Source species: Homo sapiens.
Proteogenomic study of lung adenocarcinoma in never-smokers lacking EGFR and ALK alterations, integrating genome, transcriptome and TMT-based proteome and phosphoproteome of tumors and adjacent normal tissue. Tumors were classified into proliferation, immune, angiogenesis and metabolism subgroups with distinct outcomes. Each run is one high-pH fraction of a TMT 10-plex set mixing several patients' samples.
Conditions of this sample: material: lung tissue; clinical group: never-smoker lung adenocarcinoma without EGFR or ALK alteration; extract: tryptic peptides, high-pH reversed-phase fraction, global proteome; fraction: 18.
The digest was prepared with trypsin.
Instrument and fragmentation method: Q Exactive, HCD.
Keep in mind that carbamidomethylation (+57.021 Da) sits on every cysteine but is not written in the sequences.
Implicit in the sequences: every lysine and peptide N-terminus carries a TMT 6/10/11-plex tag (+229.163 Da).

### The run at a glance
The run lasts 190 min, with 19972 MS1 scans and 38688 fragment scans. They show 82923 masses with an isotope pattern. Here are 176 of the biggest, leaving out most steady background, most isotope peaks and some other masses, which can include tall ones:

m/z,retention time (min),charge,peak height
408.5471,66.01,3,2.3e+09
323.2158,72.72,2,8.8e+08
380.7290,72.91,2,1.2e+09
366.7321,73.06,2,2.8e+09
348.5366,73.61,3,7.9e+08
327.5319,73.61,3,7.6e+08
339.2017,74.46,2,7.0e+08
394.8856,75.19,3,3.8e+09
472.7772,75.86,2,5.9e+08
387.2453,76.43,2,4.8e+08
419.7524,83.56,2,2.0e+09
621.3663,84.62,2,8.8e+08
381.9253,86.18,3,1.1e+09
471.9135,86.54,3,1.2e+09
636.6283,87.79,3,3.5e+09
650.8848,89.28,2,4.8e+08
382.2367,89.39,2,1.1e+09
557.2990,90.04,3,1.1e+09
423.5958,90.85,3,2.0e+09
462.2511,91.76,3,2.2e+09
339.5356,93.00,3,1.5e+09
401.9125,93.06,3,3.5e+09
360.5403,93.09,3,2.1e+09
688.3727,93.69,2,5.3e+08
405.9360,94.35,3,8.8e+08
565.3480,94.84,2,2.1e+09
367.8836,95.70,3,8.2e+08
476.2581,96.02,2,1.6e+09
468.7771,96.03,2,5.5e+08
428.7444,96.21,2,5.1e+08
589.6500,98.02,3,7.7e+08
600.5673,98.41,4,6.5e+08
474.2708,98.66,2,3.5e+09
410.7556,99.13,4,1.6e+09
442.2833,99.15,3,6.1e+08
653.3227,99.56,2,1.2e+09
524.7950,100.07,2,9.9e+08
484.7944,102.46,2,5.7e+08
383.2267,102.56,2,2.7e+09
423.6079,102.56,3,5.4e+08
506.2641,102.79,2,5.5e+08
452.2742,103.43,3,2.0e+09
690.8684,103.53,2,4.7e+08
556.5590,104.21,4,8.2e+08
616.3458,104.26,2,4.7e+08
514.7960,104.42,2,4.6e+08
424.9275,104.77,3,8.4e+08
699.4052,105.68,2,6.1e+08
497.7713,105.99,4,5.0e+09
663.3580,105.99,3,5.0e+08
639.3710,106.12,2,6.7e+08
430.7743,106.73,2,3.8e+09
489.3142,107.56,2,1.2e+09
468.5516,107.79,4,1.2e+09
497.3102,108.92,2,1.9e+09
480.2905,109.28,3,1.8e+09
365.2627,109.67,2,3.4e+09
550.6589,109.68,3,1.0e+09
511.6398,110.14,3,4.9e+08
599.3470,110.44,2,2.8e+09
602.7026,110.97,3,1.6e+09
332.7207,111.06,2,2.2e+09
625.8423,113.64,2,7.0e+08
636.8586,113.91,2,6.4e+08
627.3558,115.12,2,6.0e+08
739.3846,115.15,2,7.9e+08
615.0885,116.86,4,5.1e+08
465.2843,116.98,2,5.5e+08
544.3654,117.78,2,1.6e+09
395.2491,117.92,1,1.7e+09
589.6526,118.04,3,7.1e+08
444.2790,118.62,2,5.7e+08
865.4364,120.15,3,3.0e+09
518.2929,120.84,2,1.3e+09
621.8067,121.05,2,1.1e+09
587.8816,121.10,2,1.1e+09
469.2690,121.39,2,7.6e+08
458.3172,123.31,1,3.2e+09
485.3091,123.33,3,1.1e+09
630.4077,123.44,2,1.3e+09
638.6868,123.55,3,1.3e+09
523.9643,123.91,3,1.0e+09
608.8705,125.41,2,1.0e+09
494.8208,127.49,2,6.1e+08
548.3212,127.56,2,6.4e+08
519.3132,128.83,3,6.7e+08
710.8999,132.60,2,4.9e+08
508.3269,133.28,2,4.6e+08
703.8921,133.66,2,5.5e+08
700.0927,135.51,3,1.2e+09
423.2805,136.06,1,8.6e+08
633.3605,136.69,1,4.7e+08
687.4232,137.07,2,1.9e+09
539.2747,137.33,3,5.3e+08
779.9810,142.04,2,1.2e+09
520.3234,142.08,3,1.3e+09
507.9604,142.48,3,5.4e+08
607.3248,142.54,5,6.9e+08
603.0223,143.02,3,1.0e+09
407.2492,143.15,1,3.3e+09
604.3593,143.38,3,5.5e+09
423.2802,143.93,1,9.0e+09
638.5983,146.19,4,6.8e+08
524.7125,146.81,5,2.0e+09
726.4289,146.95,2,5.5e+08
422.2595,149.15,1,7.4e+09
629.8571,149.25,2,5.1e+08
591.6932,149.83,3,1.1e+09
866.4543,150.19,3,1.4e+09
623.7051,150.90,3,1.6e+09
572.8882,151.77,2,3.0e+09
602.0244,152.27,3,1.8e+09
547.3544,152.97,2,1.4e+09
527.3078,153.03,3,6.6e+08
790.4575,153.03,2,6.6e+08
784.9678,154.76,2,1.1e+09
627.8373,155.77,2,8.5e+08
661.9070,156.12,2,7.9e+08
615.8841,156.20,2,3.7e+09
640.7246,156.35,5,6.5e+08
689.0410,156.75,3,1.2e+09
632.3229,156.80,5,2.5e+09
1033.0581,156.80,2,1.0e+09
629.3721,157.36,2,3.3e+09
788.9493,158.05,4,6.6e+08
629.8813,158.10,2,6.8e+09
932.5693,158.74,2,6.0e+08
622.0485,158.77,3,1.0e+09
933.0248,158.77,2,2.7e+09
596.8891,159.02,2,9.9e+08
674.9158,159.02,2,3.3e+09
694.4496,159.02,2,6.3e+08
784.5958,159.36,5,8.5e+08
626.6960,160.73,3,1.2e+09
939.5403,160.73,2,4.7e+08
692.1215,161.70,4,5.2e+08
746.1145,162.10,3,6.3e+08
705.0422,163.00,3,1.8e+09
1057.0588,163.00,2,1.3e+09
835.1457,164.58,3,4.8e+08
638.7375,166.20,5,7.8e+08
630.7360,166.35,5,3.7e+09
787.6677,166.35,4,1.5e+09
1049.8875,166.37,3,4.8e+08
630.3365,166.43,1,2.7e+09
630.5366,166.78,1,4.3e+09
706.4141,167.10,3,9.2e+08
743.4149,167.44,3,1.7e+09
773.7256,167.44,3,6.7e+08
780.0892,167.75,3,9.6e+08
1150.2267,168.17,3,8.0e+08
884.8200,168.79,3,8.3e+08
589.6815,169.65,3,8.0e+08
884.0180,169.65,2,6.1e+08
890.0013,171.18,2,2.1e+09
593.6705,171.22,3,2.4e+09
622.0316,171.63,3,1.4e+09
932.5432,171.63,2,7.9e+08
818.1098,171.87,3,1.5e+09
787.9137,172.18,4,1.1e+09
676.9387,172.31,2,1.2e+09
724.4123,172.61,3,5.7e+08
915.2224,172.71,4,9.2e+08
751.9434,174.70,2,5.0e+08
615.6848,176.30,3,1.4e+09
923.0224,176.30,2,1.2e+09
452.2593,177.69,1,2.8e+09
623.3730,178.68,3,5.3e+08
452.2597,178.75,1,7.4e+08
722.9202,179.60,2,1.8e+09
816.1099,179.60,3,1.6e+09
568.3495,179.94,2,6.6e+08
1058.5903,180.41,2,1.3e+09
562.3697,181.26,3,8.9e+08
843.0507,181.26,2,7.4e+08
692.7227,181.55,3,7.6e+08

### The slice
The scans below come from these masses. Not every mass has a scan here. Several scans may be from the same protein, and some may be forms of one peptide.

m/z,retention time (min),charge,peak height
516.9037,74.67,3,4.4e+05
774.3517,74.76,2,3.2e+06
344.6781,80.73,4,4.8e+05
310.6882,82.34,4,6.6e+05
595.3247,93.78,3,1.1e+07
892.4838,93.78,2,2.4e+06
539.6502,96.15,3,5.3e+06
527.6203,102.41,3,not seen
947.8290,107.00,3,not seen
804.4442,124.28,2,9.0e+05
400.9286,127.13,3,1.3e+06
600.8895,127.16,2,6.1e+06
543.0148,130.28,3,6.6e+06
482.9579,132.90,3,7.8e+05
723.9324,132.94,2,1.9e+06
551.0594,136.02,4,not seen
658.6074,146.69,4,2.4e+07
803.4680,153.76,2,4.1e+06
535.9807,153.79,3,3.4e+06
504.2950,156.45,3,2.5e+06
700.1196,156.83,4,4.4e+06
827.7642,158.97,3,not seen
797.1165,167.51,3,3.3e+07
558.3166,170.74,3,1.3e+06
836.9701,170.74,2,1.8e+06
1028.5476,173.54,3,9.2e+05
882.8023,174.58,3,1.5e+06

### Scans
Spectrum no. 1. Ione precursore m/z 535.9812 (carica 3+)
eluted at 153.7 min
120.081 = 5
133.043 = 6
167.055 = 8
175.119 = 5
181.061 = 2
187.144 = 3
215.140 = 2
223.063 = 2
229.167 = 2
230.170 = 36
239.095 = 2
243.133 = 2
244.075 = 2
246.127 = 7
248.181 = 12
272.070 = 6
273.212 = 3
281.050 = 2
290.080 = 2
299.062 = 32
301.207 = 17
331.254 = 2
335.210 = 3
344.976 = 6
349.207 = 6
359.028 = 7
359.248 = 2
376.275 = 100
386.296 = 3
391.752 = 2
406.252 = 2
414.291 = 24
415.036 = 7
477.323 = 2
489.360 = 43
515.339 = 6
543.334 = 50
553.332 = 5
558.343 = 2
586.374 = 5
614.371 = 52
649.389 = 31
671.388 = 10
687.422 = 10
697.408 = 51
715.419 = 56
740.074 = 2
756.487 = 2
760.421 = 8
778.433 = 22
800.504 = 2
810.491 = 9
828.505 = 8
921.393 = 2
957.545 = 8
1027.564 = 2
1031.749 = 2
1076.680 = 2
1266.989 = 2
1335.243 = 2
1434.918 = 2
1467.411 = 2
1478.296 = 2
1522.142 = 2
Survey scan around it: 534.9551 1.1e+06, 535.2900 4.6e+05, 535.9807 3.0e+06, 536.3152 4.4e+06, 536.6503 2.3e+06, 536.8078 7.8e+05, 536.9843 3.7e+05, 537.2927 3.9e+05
Assigned peaks: 376.275 y1 | 489.360 y2 | 649.389 y3 | 778.433 y4 | 301.207 b1 | 414.291 b2 | 543.334 b3 | 614.371 b4 | 715.419 b5 | 828.505 b6 | 957.545 b7 | 359.248 y1-NH3 | 760.421 y4-H2O | 697.408 b5-H2O | 810.491 b6-H2O | 273.212 a1 | 386.296 a2 | 515.339 a3 | 586.374 a4 | 687.422 a5 | 800.504 a6 | 187.144 internal-TI-CO | 215.140 internal-TI | 243.133 internal-LE | 272.070 internal-EC-H2O | 290.080 internal-EC | 133.043 immonium C(cam) | 230.170 tag ion
Putative IDs:
* ALEATIECIK (high, 99%)

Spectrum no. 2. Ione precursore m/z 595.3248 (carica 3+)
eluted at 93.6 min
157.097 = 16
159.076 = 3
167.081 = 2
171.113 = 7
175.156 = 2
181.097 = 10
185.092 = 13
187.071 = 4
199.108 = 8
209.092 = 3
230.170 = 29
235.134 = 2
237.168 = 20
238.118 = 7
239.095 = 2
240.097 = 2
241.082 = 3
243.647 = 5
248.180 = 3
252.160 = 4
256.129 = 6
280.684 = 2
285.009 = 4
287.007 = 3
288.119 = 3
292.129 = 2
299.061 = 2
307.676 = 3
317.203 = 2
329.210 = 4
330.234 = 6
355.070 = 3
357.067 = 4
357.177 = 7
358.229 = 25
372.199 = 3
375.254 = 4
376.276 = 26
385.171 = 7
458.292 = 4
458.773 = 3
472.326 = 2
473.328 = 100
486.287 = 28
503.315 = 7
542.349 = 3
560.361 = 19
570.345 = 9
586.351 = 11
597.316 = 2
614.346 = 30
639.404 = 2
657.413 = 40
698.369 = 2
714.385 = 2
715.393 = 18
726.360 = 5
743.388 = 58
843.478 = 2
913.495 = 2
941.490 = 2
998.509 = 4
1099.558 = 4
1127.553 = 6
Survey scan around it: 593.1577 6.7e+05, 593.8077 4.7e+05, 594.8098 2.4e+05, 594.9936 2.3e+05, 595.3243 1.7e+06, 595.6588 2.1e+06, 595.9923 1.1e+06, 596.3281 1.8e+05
Assigned peaks: 376.276 y1 | 473.328 y2 | 237.168 y2++ | 560.361 y3 | 280.684 y3++ | 657.413 y4 | 329.210 y4++ | 843.478 y6 | 358.229 b1 | 486.287 b2 | 614.346 b3 | 743.388 b4 | 941.490 b6 | 998.509 b7 | 1127.553 b8 | 542.349 y3-H2O | 639.404 y4-H2O | 597.316 b3-NH3 | 726.360 b4-NH3 | 330.234 a1 | 458.292 a2 | 586.351 a3 | 715.393 a4 | 913.495 a6 | 1099.558 a8 | 157.097 internal-PS-CO | 159.076 internal-TG | 167.081 internal-PS-H2O | 171.113 internal-PT-CO | 181.097 internal-PT-H2O | 185.092 internal-PS | 187.071 internal-GE | 199.108 internal-PT | 238.118 internal-PTG-H2O | 256.129 internal-PTG | 288.119 internal-TGE | 385.171 internal-EPTG | 230.170 tag ion
Putative IDs:
* QQQEPTGEPSPK (high, 99%)

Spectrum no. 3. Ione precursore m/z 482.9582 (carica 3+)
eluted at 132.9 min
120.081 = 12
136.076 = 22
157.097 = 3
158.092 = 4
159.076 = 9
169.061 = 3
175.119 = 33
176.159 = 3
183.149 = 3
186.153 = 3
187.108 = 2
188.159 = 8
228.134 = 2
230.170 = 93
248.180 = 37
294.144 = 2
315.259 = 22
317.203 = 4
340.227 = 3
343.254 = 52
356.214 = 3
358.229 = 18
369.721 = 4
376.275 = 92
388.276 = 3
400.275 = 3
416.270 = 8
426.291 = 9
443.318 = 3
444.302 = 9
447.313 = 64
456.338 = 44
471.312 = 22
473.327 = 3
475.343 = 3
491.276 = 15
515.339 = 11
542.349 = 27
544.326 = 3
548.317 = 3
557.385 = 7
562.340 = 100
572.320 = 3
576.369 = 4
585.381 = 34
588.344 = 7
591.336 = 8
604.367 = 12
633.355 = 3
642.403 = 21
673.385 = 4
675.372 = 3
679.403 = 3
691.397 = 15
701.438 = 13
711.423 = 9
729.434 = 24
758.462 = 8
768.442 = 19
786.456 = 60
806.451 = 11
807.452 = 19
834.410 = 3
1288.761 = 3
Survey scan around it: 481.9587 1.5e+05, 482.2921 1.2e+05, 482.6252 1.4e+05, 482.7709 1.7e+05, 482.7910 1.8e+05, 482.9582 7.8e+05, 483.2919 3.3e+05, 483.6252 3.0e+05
Assigned peaks: 376.275 y1 | 447.313 y2 | 562.340 y3 | 343.254 b1 | 456.338 b2 | 585.381 b3 | 642.403 b4 | 729.434 b5 | 786.456 b6 | 544.326 y3-H2O | 711.423 b5-H2O | 768.442 b6-H2O | 315.259 a1 | 557.385 a3 | 701.438 a5 | 758.462 a6 | 157.097 internal-GV | 230.170 tag ion
Putative IDs:
* ILEGSGVDAK (high, 99%)

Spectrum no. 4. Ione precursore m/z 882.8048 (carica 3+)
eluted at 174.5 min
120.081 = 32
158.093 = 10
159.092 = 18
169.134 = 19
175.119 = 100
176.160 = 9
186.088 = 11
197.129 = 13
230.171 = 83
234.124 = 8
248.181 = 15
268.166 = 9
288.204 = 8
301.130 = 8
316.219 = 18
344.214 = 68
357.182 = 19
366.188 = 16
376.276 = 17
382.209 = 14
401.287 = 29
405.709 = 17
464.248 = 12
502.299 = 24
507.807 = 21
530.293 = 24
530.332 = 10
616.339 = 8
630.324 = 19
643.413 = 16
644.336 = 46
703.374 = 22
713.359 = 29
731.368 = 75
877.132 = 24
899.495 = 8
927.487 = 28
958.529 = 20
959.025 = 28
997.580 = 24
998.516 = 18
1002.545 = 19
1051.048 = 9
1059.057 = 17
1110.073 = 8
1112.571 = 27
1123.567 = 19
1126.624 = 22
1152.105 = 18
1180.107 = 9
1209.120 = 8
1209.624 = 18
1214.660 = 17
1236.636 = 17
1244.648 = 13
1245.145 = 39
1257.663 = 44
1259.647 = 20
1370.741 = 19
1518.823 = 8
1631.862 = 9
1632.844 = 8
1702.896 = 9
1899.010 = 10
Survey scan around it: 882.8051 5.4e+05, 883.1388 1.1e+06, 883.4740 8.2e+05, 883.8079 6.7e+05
Assigned peaks: 175.119 y1 | 288.204 y2 | 401.287 y3 | 530.332 y4 | 643.413 y5 | 507.807 y8++ | 958.529 y16++ | 1152.105 y19++ | 344.214 b1 | 530.293 b2 | 644.336 b3 | 731.368 b4 | 927.487 b6 | 1112.571 b8 | 1259.647 b9 | 1123.567 b17++ | 1180.107 b18++ | 158.093 y1-NH3 | 997.580 y8-NH3 | 1126.624 y9-NH3 | 1257.663 y10-NH3 | 1370.741 y11-NH3 | 1631.862 y13-NH3 | 1702.896 y14-NH3 | 1899.010 y16-NH3 | 713.359 b4-H2O | 316.219 a1 | 502.299 a2 | 616.339 a3 | 703.374 a4 | 899.495 a6 | 877.132 parent-NH3+++ | 169.134 internal-PV-CO | 186.088 internal-AN | 197.129 internal-PV | 268.166 internal-PVA | 301.130 internal-WN | 382.209 internal-PVAN | 120.081 immonium F | 159.092 immonium W | 230.171 tag ion | 959.025 y16++ isotope
Putative IDs:
* NWNSPVANFIMESQRLELIR (high, 99%)

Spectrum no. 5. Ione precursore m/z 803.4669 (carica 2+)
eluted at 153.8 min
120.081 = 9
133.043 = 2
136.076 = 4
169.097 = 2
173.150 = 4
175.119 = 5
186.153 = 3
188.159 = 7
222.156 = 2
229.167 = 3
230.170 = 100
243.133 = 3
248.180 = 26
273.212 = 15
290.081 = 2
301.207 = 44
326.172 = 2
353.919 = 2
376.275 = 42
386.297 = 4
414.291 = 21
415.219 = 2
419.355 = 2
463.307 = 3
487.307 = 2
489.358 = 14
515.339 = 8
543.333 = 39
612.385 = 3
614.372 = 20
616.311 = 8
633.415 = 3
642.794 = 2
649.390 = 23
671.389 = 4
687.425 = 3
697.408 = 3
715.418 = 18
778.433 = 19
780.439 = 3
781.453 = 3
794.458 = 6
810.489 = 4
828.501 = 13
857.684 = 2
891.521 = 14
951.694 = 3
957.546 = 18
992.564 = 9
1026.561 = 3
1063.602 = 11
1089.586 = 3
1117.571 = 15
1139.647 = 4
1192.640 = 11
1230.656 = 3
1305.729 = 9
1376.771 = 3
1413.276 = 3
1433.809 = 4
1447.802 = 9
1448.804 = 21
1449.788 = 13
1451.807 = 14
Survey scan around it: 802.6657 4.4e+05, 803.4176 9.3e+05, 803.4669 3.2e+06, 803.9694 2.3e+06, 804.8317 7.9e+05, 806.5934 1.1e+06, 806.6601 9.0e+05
The same neutral mass as scan 1, in a different charge state and at about the same time. Recurring here: that scan's b4, b5, b6, b7, y1, y2, y3 and y4.
Assigned peaks: 376.275 y1 | 489.358 y2 | 649.390 y3 | 778.433 y4 | 891.521 y5 | 992.564 y6 | 1063.602 y7 | 1192.640 y8 | 1305.729 y9 | 301.207 b1 | 414.291 b2 | 543.333 b3 | 614.372 b4 | 715.418 b5 | 828.501 b6 | 957.546 b7 | 1117.571 b8 | 1230.656 b9 | 697.408 b5-H2O | 810.489 b6-H2O | 273.212 a1 | 386.297 a2 | 515.339 a3 | 687.425 a5 | 1089.586 a8 | 794.458 parent-H2O++ | 243.133 internal-LE | 290.081 internal-EC | 415.219 internal-LEAT | 133.043 immonium C(cam) | 230.170 tag ion
Putative IDs:
* ALEATIECIK (high, 99%)

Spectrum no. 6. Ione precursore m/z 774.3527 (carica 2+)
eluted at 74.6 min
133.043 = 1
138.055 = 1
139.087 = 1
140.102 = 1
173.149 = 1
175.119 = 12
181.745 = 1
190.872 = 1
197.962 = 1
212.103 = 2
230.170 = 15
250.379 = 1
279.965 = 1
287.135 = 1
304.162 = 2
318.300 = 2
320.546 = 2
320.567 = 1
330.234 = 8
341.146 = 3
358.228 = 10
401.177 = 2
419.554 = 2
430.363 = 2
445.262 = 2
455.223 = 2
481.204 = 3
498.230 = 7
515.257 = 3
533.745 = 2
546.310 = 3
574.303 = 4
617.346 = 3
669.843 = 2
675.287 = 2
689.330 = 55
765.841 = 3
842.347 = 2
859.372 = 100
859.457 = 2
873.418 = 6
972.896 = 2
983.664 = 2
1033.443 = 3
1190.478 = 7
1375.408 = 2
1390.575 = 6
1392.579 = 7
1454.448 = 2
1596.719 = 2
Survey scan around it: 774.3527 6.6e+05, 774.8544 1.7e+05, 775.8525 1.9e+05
Assigned peaks: 175.119 y1 | 304.162 y2 | 515.257 y4 | 675.287 y5 | 859.372 y7 | 1190.478 y10 | 358.228 b1 | 445.262 b2 | 574.303 b3 | 689.330 b4 | 873.418 b6 | 1033.443 b7 | 287.135 y2-NH3 | 401.177 y3-NH3 | 498.230 y4-NH3 | 842.347 y7-NH3 | 330.234 a1 | 546.310 a3 | 765.841 parent-NH3++ | 212.103 internal-PN | 341.146 internal-PNE | 133.043 immonium C(cam) | 230.170 tag ion
Putative IDs:
* QSEDPSCPNER (high, 99%)

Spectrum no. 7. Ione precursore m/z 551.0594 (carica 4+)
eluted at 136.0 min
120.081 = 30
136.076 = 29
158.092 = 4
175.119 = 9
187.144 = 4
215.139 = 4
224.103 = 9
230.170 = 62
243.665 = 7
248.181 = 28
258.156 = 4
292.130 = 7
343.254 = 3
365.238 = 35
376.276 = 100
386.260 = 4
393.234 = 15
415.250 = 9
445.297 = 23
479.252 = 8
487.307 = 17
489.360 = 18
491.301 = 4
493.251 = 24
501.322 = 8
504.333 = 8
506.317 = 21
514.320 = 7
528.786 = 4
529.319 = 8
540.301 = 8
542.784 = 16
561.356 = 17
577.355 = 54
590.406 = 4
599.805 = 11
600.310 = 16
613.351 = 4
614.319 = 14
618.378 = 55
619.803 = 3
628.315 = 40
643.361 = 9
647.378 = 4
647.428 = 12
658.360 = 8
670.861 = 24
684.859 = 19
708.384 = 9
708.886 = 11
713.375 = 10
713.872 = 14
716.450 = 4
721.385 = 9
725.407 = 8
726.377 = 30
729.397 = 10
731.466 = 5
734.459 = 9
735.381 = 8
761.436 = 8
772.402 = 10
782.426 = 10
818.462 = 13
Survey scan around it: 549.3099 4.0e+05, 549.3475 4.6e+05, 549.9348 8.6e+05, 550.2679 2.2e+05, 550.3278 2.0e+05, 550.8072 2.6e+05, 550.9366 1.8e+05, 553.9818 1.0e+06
Assigned peaks: 376.276 y1 | 504.333 y2 | 561.356 y3 | 618.378 y4 | 731.466 y5 | 493.251 b6++ | 542.784 b7++ | 599.805 b8++ | 628.315 b9++ | 684.859 b10++ | 735.381 b11++ | 487.307 y2-NH3 | 619.803 b9-NH3++ | 726.377 b11-H2O++ | 187.144 internal-LT-CO | 215.139 internal-LT | 120.081 immonium F | 136.076 immonium Y | 230.170 tag ion | 600.310 b8++ isotope
Putative IDs:
* DRSSFYVNGLTLGGQK at M+1 (high, 99%)

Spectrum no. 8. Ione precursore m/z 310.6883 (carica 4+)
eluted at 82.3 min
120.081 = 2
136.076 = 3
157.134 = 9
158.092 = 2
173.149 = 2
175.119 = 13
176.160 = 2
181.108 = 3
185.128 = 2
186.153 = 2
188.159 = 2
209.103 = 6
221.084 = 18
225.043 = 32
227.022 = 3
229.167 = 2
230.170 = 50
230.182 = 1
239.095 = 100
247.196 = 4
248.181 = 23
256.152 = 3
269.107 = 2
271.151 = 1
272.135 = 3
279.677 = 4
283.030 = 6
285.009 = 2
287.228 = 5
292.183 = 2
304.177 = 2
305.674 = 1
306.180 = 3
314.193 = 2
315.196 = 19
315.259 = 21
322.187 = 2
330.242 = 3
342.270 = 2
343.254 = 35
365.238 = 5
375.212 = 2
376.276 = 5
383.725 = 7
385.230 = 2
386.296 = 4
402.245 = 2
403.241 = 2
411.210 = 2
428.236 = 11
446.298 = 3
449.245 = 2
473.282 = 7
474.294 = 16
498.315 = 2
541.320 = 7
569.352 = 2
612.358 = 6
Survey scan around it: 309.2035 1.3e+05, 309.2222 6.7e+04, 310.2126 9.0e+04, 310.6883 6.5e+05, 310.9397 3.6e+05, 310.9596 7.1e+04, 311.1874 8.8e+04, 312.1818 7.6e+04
Assigned peaks: 175.119 y1 | 279.677 y4++ | 315.196 y5++ | 383.725 y6++ | 256.152 y6+++ | 449.245 y7++ | 343.254 b1 | 474.294 b2 | 306.180 b3++ | 158.092 y1-NH3 | 314.193 y2-NH3 | 428.236 y3-NH3 | 541.320 y4-NH3 | 612.358 y5-NH3 | 375.212 y6-NH3++ | 315.259 a1 | 446.298 a2 | 322.187 internal-HAI | 230.170 tag ion
Putative IDs:
* IMHAINRR (high, 99%)

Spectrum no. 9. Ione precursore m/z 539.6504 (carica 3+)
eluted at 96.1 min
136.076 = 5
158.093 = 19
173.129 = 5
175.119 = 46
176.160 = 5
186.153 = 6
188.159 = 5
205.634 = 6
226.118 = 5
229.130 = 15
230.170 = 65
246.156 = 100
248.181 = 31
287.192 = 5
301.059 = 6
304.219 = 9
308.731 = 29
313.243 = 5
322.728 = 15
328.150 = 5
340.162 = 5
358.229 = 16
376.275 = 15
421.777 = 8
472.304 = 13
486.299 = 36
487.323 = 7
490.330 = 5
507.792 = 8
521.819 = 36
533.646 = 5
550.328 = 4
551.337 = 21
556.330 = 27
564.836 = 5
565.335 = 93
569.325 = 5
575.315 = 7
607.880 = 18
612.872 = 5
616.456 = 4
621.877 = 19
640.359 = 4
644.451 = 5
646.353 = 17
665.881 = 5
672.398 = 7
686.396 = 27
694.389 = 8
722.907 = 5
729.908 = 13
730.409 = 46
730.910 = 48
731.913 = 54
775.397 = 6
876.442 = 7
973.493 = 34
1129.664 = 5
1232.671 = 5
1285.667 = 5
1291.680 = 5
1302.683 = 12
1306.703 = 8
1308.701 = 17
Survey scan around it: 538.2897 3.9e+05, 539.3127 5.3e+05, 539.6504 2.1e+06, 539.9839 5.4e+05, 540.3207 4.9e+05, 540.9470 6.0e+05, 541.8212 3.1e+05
Assigned peaks: 175.119 y1 | 246.156 y2 | 575.315 y5 | 646.353 y6 | 775.397 y7 | 876.442 y8 | 973.493 y9 | 665.881 y10++ | 287.192 b1 | 644.451 b2 | 322.728 b2++ | 421.777 b4++ | 486.299 b5++ | 521.819 b6++ | 1129.664 b7 | 565.335 b7++ | 621.877 b8++ | 686.396 b9++ | 158.093 y1-NH3 | 229.130 y2-NH3 | 556.330 b7-H2O++ | 612.872 b8-H2O++ | 616.456 a2 | 533.646 parent-H2O+++ | 328.150 internal-PTE | 230.170 tag ion
Putative IDs:
* GKPTEASIEAR (high, 99%)

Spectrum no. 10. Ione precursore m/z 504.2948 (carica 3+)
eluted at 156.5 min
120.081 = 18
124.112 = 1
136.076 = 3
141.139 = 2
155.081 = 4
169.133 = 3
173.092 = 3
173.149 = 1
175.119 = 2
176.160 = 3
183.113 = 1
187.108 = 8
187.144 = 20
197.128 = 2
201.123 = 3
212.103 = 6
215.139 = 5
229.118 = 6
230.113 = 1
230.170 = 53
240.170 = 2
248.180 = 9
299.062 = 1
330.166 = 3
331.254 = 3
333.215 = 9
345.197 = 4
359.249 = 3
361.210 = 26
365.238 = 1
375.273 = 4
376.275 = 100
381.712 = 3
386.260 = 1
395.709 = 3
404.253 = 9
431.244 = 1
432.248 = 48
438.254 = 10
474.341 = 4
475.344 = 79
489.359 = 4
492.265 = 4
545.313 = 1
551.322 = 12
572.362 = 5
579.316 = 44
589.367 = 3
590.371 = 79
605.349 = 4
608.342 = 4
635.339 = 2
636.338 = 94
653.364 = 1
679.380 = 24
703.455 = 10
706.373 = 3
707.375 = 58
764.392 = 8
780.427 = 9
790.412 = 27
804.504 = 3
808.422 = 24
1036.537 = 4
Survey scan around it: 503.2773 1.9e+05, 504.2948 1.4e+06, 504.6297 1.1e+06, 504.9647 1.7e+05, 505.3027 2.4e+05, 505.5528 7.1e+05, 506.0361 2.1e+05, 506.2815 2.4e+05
Assigned peaks: 376.275 y1 | 475.344 y2 | 590.371 y3 | 703.455 y4 | 804.504 y5 | 361.210 b1 | 432.248 b2 | 579.316 b3 | 636.338 b4 | 707.375 b5 | 808.422 b6 | 1036.537 b8 | 359.249 y1-NH3 | 572.362 y3-H2O | 790.412 b6-H2O | 333.215 a1 | 404.253 a2 | 551.322 a3 | 608.342 a4 | 679.380 a5 | 780.427 a6 | 155.081 internal-AT-H2O | 173.092 internal-AT | 187.144 internal-TL-CO | 197.128 internal-TL-H2O | 201.123 internal-LD-CO | 212.103 internal-GAT-H2O | 215.139 internal-TL | 229.118 internal-LD | 230.113 internal-GAT | 330.166 internal-TLD | 120.081 immonium F | 230.170 tag ion
Putative IDs:
* MAFGATLDVK (high, 99%)

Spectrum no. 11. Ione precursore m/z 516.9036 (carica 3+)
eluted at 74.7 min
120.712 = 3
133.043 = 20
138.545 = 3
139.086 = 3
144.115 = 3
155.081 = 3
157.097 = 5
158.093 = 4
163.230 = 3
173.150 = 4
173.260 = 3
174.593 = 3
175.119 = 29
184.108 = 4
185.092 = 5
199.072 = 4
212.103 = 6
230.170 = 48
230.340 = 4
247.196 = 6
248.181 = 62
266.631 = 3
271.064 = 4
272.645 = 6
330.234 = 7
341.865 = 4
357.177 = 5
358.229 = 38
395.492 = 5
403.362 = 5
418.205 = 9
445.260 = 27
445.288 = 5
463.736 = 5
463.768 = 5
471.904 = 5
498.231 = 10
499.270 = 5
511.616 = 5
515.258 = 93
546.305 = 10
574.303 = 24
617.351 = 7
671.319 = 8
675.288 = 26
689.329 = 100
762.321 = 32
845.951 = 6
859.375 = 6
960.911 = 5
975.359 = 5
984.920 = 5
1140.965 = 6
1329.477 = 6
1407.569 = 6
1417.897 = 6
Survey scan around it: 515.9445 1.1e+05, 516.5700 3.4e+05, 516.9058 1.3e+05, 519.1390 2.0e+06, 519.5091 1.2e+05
Assigned peaks: 175.119 y1 | 418.205 y3 | 515.258 y4 | 675.288 y5 | 762.321 y6 | 859.375 y7 | 358.229 b1 | 445.260 b2 | 574.303 b3 | 689.329 b4 | 158.093 y1-NH3 | 498.231 y4-NH3 | 671.319 b4-H2O | 330.234 a1 | 546.305 a3 | 157.097 internal-PS-CO | 184.108 internal-PN-CO | 185.092 internal-PS | 212.103 internal-PN | 133.043 immonium C(cam) | 230.170 tag ion
Putative IDs:
* QSEDPSCPNER at M+1 (high, 99%)

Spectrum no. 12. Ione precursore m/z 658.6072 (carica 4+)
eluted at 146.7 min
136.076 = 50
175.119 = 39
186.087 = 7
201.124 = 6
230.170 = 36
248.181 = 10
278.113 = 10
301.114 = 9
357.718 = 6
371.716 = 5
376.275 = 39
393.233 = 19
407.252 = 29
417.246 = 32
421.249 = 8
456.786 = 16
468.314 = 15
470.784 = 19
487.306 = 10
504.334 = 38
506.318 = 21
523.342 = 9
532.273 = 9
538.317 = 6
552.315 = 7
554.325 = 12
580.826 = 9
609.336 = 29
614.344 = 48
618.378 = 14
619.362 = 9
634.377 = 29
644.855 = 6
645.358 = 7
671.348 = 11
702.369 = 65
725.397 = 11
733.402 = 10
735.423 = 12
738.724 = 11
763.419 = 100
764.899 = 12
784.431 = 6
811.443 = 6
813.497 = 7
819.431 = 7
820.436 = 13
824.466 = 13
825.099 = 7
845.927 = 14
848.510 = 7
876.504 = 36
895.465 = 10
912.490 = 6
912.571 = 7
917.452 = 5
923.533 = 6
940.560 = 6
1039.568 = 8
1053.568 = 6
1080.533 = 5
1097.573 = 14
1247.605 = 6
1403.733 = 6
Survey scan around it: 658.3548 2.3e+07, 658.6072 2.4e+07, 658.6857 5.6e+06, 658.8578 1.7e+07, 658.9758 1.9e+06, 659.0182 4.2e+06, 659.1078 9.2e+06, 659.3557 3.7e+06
Assigned peaks: 175.119 y1 | 417.246 y3 | 532.273 y4 | 614.344 y10++ | 845.927 y15++ | 895.465 y16++ | 371.716 b4++ | 421.249 b5++ | 940.560 b6 | 470.784 b6++ | 552.315 b7++ | 580.826 b8++ | 609.336 b9++ | 644.855 b10++ | 1403.733 b11 | 702.369 b11++ | 738.724 b18+++ | 819.431 b20+++ | 671.348 y5-NH3 | 784.431 y6-NH3 | 912.490 y7-NH3 | 1039.568 y8-H2O | 1097.573 y9-NH3 | 468.314 b2-NH3 | 725.397 b4-NH3 | 824.466 b5-NH3 | 923.533 b6-NH3 | 912.571 a6 | 186.087 internal-GQ | 278.113 internal-YGG | 301.114 internal-GGAD | 136.076 immonium Y | 230.170 tag ion | 645.358 b10++ isotope
Putative IDs:
* VRPCVVYGGADIGQQIRDLER at M+1 (high, 99%)

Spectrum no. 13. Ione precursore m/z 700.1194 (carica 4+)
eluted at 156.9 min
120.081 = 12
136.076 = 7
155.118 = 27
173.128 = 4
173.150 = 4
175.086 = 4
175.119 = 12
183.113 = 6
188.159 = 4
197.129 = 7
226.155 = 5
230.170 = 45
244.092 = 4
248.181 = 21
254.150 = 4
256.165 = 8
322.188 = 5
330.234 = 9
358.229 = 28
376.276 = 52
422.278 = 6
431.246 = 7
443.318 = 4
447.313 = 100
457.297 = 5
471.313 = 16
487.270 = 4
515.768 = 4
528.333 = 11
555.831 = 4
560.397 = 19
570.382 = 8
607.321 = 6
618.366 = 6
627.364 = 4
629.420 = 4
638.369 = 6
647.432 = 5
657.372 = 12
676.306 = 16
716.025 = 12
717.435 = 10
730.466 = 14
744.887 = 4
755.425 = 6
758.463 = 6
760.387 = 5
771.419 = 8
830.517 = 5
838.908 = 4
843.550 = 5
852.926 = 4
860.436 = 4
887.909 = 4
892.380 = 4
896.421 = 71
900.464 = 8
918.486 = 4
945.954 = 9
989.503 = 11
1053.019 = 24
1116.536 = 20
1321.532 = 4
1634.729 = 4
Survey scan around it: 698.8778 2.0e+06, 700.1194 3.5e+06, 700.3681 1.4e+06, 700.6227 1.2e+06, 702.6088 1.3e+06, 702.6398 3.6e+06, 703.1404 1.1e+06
Assigned peaks: 376.276 y1 | 447.313 y2 | 560.397 y3 | 647.432 y4 | 358.229 b1 | 471.313 b2 | 528.333 b3 | 657.372 b4 | 771.419 b5 | 900.464 b6 | 1116.536 b8 | 838.908 b12++ | 896.421 b13++ | 945.954 b14++ | 629.420 y4-H2O | 730.466 y5-CH4SO | 843.550 y6-CH4SO | 887.909 b13-NH3++ | 330.234 a1 | 443.318 a2 | 244.092 internal-EN | 120.081 immonium F | 230.170 tag ion
Putative IDs:
* QIGENETDERFQDVLM[Oxidation]SLAK (high, 99%)

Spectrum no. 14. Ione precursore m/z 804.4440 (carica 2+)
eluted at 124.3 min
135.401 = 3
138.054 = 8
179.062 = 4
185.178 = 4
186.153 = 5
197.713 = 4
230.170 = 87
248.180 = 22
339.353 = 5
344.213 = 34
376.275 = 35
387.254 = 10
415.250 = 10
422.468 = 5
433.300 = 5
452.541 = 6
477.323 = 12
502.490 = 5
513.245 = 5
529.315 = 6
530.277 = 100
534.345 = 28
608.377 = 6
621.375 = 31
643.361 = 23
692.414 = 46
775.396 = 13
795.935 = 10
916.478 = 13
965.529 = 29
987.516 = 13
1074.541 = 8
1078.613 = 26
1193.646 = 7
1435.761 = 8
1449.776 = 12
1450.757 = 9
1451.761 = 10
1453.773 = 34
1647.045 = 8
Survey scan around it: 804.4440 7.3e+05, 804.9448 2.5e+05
Assigned peaks: 376.275 y1 | 477.323 y2 | 534.345 y3 | 621.375 y4 | 692.414 y5 | 965.529 y7 | 1078.613 y8 | 1193.646 y9 | 344.213 b1 | 415.250 b2 | 530.277 b3 | 643.361 b4 | 916.478 b6 | 987.516 b7 | 1074.541 b8 | 513.245 b3-NH3 | 387.254 a2 | 795.935 parent-NH3++ | 230.170 tag ion
Putative IDs:
* NADLCIASGTK (high, 99%)

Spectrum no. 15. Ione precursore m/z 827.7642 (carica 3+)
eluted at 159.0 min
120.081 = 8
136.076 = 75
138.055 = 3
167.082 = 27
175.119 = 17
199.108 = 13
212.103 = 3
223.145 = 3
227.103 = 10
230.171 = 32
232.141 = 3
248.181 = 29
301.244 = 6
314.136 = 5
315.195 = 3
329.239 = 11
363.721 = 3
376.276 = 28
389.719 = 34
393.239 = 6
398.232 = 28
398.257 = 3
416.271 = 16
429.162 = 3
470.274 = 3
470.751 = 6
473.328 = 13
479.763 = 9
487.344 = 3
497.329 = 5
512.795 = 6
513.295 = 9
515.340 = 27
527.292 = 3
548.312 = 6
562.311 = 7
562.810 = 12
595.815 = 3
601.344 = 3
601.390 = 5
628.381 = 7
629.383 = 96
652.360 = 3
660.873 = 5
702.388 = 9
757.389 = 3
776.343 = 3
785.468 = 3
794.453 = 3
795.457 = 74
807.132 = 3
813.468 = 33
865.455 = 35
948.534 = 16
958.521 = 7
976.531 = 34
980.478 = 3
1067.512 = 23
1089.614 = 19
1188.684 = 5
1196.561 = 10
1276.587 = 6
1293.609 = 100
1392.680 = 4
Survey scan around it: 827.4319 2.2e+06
Assigned peaks: 175.119 y1 | 601.344 y5 | 702.388 y6 | 865.455 y7 | 980.478 y8 | 1067.512 y9 | 1196.561 y10 | 1293.609 y11 | 1392.680 y12 | 329.239 b1 | 416.271 b2 | 515.340 b3 | 629.383 b4 | 813.468 b6 | 976.531 b7 | 1089.614 b8 | 1188.684 b9 | 470.274 y4-NH3 | 1276.587 y11-NH3 | 398.257 b2-H2O | 497.329 b3-H2O | 795.457 b6-H2O | 958.521 b7-H2O | 301.244 a1 | 487.344 a3 | 601.390 a4 | 785.468 a6 | 948.534 a7 | 199.108 internal-PE-CO | 212.103 internal-NP | 227.103 internal-PE | 314.136 internal-PES | 429.162 internal-PESD | 136.076 immonium Y | 230.171 tag ion
Putative IDs:
* VSVNPSYLVPESDYTNNVVR (high, 99%)

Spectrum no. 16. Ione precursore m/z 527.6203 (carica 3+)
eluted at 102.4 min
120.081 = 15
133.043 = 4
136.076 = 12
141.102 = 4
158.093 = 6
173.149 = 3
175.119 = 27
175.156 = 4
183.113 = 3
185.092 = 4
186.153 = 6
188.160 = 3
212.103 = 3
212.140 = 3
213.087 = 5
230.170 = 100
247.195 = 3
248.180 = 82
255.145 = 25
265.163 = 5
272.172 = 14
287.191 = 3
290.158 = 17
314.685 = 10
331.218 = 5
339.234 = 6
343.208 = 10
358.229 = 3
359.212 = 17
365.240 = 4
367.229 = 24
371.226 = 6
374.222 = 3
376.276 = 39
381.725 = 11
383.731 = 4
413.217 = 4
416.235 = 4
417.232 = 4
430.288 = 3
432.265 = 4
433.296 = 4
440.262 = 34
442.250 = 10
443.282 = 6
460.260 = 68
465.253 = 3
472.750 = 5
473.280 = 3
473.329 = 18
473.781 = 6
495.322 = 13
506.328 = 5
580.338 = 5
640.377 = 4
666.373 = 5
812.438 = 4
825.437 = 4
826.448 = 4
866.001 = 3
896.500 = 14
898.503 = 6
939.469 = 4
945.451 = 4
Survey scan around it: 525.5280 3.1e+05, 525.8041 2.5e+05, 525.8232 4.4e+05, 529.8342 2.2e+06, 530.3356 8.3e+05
Assigned peaks: 175.119 y1 | 272.172 y2 | 343.208 y3 | 440.262 y4 | 640.377 y6 | 359.212 b1 | 460.260 b2 | 825.437 b6 | 939.469 b7 | 158.093 y1-NH3 | 255.145 y2-NH3 | 442.250 b2-H2O | 331.218 a1 | 432.265 a2 | 230.170 tag ion
Putative IDs:
* ETPPNGNLSPAPR at M+2 (high, 99%)

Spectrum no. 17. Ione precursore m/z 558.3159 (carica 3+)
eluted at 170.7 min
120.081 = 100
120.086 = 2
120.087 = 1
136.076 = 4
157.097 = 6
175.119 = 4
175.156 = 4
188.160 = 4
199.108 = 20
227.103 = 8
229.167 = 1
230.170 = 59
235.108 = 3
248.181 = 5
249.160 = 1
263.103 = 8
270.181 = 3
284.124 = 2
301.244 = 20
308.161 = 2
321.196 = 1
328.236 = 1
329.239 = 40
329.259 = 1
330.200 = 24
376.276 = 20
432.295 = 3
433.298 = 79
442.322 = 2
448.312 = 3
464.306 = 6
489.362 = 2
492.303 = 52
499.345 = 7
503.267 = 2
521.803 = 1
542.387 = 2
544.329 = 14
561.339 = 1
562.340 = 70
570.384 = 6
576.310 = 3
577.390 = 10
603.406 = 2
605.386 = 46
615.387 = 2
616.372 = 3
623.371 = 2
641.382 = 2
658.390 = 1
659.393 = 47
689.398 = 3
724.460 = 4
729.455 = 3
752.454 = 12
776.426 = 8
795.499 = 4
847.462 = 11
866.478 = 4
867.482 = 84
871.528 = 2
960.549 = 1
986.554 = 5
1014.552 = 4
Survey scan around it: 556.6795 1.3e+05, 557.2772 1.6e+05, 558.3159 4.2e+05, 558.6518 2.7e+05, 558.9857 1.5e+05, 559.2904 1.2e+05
Assigned peaks: 376.276 y1 | 433.298 y2 | 562.340 y3 | 659.393 y4 | 330.200 y4++ | 329.239 b1 | 492.303 b2 | 605.386 b3 | 752.454 b4 | 867.482 b5 | 1014.552 b6 | 544.329 y3-H2O | 641.382 y4-H2O | 321.196 y4-H2O++ | 301.244 a1 | 464.306 a2 | 577.390 a3 | 724.460 a4 | 986.554 a6 | 199.108 internal-PE-CO | 227.103 internal-PE | 235.108 internal-FD-CO | 263.103 internal-FD | 284.124 internal-PEG | 120.081 immonium F | 136.076 immonium Y | 230.170 tag ion
Putative IDs:
* VYLFDFPEGK (high, 99%)

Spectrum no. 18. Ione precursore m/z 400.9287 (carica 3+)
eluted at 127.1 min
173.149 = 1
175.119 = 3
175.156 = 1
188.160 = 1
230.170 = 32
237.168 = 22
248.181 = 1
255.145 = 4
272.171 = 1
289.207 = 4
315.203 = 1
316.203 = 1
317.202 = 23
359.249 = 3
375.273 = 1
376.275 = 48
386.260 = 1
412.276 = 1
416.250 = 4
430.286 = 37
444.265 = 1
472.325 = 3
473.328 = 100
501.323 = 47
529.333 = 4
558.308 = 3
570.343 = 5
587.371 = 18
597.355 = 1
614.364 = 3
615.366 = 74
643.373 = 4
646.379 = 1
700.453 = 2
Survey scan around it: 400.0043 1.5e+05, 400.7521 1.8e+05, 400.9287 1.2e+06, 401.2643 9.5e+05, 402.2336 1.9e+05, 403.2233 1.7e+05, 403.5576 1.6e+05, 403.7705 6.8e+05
Assigned peaks: 376.275 y1 | 473.328 y2 | 237.168 y2++ | 587.371 y3 | 700.453 y4 | 317.202 b1 | 430.286 b2 | 501.323 b3 | 359.249 y1-NH3 | 570.343 y3-NH3 | 412.276 b2-H2O | 289.207 a1 | 230.170 tag ion
Putative IDs:
* SLAINPK (high, 99%)

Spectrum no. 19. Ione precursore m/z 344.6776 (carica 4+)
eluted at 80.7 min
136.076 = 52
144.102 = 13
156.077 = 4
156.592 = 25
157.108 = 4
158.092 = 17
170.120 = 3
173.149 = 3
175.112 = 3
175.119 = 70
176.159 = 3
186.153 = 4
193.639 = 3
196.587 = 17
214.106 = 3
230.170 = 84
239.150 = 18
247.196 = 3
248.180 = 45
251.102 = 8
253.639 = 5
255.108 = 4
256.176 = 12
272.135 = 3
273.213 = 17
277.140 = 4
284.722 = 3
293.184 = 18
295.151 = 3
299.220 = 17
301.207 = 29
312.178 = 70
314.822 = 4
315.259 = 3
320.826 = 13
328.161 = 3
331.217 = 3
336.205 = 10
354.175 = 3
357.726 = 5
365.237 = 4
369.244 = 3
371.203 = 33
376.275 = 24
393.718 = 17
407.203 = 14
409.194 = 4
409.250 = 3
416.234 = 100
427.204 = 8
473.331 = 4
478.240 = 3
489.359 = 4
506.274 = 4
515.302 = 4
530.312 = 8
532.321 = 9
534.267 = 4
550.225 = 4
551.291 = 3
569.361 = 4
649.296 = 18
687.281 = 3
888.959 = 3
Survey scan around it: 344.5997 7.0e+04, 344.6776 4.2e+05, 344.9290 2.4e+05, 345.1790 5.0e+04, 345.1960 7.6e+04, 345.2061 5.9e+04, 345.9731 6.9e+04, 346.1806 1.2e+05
Assigned peaks: 175.119 y1 | 312.178 y2 | 156.592 y2++ | 427.204 y3 | 214.106 y3++ | 320.826 y7+++ | 301.207 b1 | 416.234 b2 | 515.302 b3 | 336.205 b4++ | 393.718 b5++ | 157.108 y1-H2O | 158.092 y1-NH3 | 295.151 y2-NH3 | 409.194 y3-H2O | 687.281 y5-H2O | 273.213 a1 | 256.176 internal-VR | 272.135 internal-RD | 371.203 internal-DVR | 534.267 internal-VRDY | 550.225 internal-RDYD | 136.076 immonium Y | 230.170 tag ion
Putative IDs:
* ADVRDYDHR (high, 99%)

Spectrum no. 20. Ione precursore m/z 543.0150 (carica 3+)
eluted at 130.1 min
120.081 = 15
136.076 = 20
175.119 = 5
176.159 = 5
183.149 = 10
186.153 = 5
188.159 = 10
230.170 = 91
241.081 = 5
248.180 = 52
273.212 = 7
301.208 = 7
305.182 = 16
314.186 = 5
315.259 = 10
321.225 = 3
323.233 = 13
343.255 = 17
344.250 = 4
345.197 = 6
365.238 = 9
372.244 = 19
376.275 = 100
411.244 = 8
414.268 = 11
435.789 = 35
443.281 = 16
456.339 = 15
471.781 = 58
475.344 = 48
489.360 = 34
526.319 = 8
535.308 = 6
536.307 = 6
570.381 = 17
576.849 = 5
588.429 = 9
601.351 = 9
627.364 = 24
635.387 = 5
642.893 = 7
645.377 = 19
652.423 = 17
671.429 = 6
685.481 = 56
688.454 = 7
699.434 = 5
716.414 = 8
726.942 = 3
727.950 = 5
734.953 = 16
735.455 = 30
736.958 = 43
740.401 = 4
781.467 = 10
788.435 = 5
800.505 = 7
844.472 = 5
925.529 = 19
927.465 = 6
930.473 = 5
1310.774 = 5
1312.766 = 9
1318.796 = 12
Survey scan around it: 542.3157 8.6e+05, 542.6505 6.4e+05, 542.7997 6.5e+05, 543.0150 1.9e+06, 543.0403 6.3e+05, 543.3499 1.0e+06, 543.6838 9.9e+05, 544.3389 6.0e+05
Assigned peaks: 376.275 y1 | 475.344 y2 | 588.429 y3 | 685.481 y4 | 800.505 y5 | 642.893 y9++ | 343.255 b1 | 456.339 b2 | 570.381 b3 | 671.429 b4 | 414.268 b5++ | 471.781 b6++ | 576.849 b8++ | 925.529 b6-NH3 | 315.259 a1 | 230.170 tag ion
Putative IDs:
* ILNTRDPIVK (high, 99%)

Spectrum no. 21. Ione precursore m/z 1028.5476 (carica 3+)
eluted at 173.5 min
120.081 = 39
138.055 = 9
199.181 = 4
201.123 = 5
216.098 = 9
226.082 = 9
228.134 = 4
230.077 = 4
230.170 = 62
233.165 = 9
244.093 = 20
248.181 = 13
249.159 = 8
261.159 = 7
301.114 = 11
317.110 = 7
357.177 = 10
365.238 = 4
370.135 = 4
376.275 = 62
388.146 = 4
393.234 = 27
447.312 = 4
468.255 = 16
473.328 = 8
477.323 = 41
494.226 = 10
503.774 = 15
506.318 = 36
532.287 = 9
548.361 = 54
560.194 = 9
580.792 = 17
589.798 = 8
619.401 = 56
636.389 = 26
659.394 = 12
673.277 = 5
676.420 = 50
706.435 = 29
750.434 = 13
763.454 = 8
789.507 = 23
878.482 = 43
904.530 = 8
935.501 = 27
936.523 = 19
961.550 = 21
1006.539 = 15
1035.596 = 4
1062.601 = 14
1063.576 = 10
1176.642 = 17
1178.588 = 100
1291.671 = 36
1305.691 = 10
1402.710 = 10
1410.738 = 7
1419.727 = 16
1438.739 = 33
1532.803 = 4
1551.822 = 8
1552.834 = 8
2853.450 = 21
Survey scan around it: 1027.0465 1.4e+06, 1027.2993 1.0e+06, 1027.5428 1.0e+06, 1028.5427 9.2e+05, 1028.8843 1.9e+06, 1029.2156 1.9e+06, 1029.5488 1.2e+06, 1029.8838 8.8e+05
Assigned peaks: 376.275 y1 | 477.323 y2 | 548.361 y3 | 676.420 y4 | 789.507 y5 | 904.530 y6 | 961.550 y7 | 1062.601 y8 | 1176.642 y9 | 1305.691 y10 | 1419.727 y11 | 1532.803 y12 | 393.234 b1 | 506.318 b2 | 619.401 b3 | 706.435 b4 | 763.454 b5 | 878.482 b6 | 935.501 b7 | 1006.539 b8 | 1178.588 b10 | 1291.671 b11 | 1438.739 b12 | 1551.822 b13 | 659.394 y4-NH3 | 1402.710 y11-NH3 | 365.238 a1 | 1410.738 a12 | 201.123 internal-LS | 216.098 internal-NT | 226.082 internal-NE-H2O | 228.134 internal-IN | 230.077 internal-GDG | 233.165 internal-LF-CO | 244.093 internal-NE | 261.159 internal-LF | 301.114 internal-GDGA | 317.110 internal-SGDG | 357.177 internal-INE | 388.146 internal-NTGD | 120.081 immonium F | 230.170 tag ion | 1552.834 b13 isotope
Putative IDs:
* YILSGDGAGDLFIINENTGDIQATK (high, 99%)

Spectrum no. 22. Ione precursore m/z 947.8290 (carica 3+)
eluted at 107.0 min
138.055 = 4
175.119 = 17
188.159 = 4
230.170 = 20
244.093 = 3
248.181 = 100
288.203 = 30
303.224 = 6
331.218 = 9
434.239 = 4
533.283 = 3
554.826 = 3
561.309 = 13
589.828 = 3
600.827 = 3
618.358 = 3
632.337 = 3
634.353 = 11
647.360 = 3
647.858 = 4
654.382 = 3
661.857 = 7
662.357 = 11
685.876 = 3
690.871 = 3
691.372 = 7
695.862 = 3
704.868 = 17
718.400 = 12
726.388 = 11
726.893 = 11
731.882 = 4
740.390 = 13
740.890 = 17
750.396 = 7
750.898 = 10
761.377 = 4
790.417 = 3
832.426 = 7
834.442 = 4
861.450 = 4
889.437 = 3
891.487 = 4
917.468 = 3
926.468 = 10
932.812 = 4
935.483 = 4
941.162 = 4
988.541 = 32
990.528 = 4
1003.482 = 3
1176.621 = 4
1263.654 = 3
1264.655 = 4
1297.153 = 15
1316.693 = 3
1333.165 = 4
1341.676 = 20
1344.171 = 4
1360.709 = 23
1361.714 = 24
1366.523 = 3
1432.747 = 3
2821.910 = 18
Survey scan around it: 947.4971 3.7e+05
Assigned peaks: no ion series assigned
Putative IDs: no reliable match

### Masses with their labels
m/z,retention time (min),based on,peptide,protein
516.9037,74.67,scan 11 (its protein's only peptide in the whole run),QSEDPSCPNER at M+1,ANO6 (rests on one peptide)
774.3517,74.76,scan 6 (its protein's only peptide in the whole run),QSEDPSCPNER,ANO6 (rests on one peptide)
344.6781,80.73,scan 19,ADVRDYDHR,LOX
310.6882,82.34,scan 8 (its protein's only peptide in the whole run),IMHAINRR,DPP4 (rests on one peptide)
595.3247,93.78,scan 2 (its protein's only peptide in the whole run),QQQEPTGEPSPK,HMGA2 (rests on one peptide)
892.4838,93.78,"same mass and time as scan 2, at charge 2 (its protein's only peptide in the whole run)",QQQEPTGEPSPK,HMGA2 (rests on one peptide)
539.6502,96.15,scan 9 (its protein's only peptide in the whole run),GKPTEASIEAR,SDAD1 (rests on one peptide)
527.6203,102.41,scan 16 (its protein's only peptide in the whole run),ETPPNGNLSPAPR at M+2,PRRC2A (rests on one peptide)
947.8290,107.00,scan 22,not assigned,-
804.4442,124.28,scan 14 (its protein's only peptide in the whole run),NADLCIASGTK,RBPJ (rests on one peptide)
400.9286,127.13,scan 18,SLAINPK,TLN2
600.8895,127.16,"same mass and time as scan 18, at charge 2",SLAINPK,TLN2
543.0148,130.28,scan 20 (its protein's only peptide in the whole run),ILNTRDPIVK,ARMCX3 (rests on one peptide)
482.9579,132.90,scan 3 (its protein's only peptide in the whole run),ILEGSGVDAK,TCAF1 (rests on one peptide)
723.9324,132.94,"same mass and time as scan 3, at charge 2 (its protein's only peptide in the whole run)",ILEGSGVDAK,TCAF1 (rests on one peptide)
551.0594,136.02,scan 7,DRSSFYVNGLTLGGQK at M+1,PFN1
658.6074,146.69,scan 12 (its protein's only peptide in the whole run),VRPCVVYGGADIGQQIRDLER at M+1,DDX3X (or a close relative) (rests on one peptide)
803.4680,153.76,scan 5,ALEATIECIK,TLN2
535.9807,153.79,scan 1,ALEATIECIK,TLN2
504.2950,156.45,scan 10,MAFGATLDVK,SEC23B
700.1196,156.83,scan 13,QIGENETDERFQDVLM[Oxidation]SLAK,TLN2
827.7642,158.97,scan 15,VSVNPSYLVPESDYTNNVVR,LOX
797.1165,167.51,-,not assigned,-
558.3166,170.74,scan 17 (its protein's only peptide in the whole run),VYLFDFPEGK,SEMA7A (rests on one peptide)
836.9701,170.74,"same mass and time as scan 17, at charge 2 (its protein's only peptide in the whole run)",VYLFDFPEGK,SEMA7A (rests on one peptide)
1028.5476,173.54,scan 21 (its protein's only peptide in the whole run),YILSGDGAGDLFIINENTGDIQATK,CDH6 (rests on one peptide)
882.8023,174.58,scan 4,NWNSPVANFIMESQRLELIR,DARS2

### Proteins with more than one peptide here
- Scans 1, 5, 13 and 18: 3 peptides of Talin-2 (TLN2, Q9Y4G6). These scans cover residues 657-676, 1621-1627 and 2146-2155 of its 2542 residues.
- Scans 15 and 19: 2 peptides of Protein-lysine 6-oxidase (LOX, P28300). These scans cover residues 252-260 and 378-397 of its 417 residues.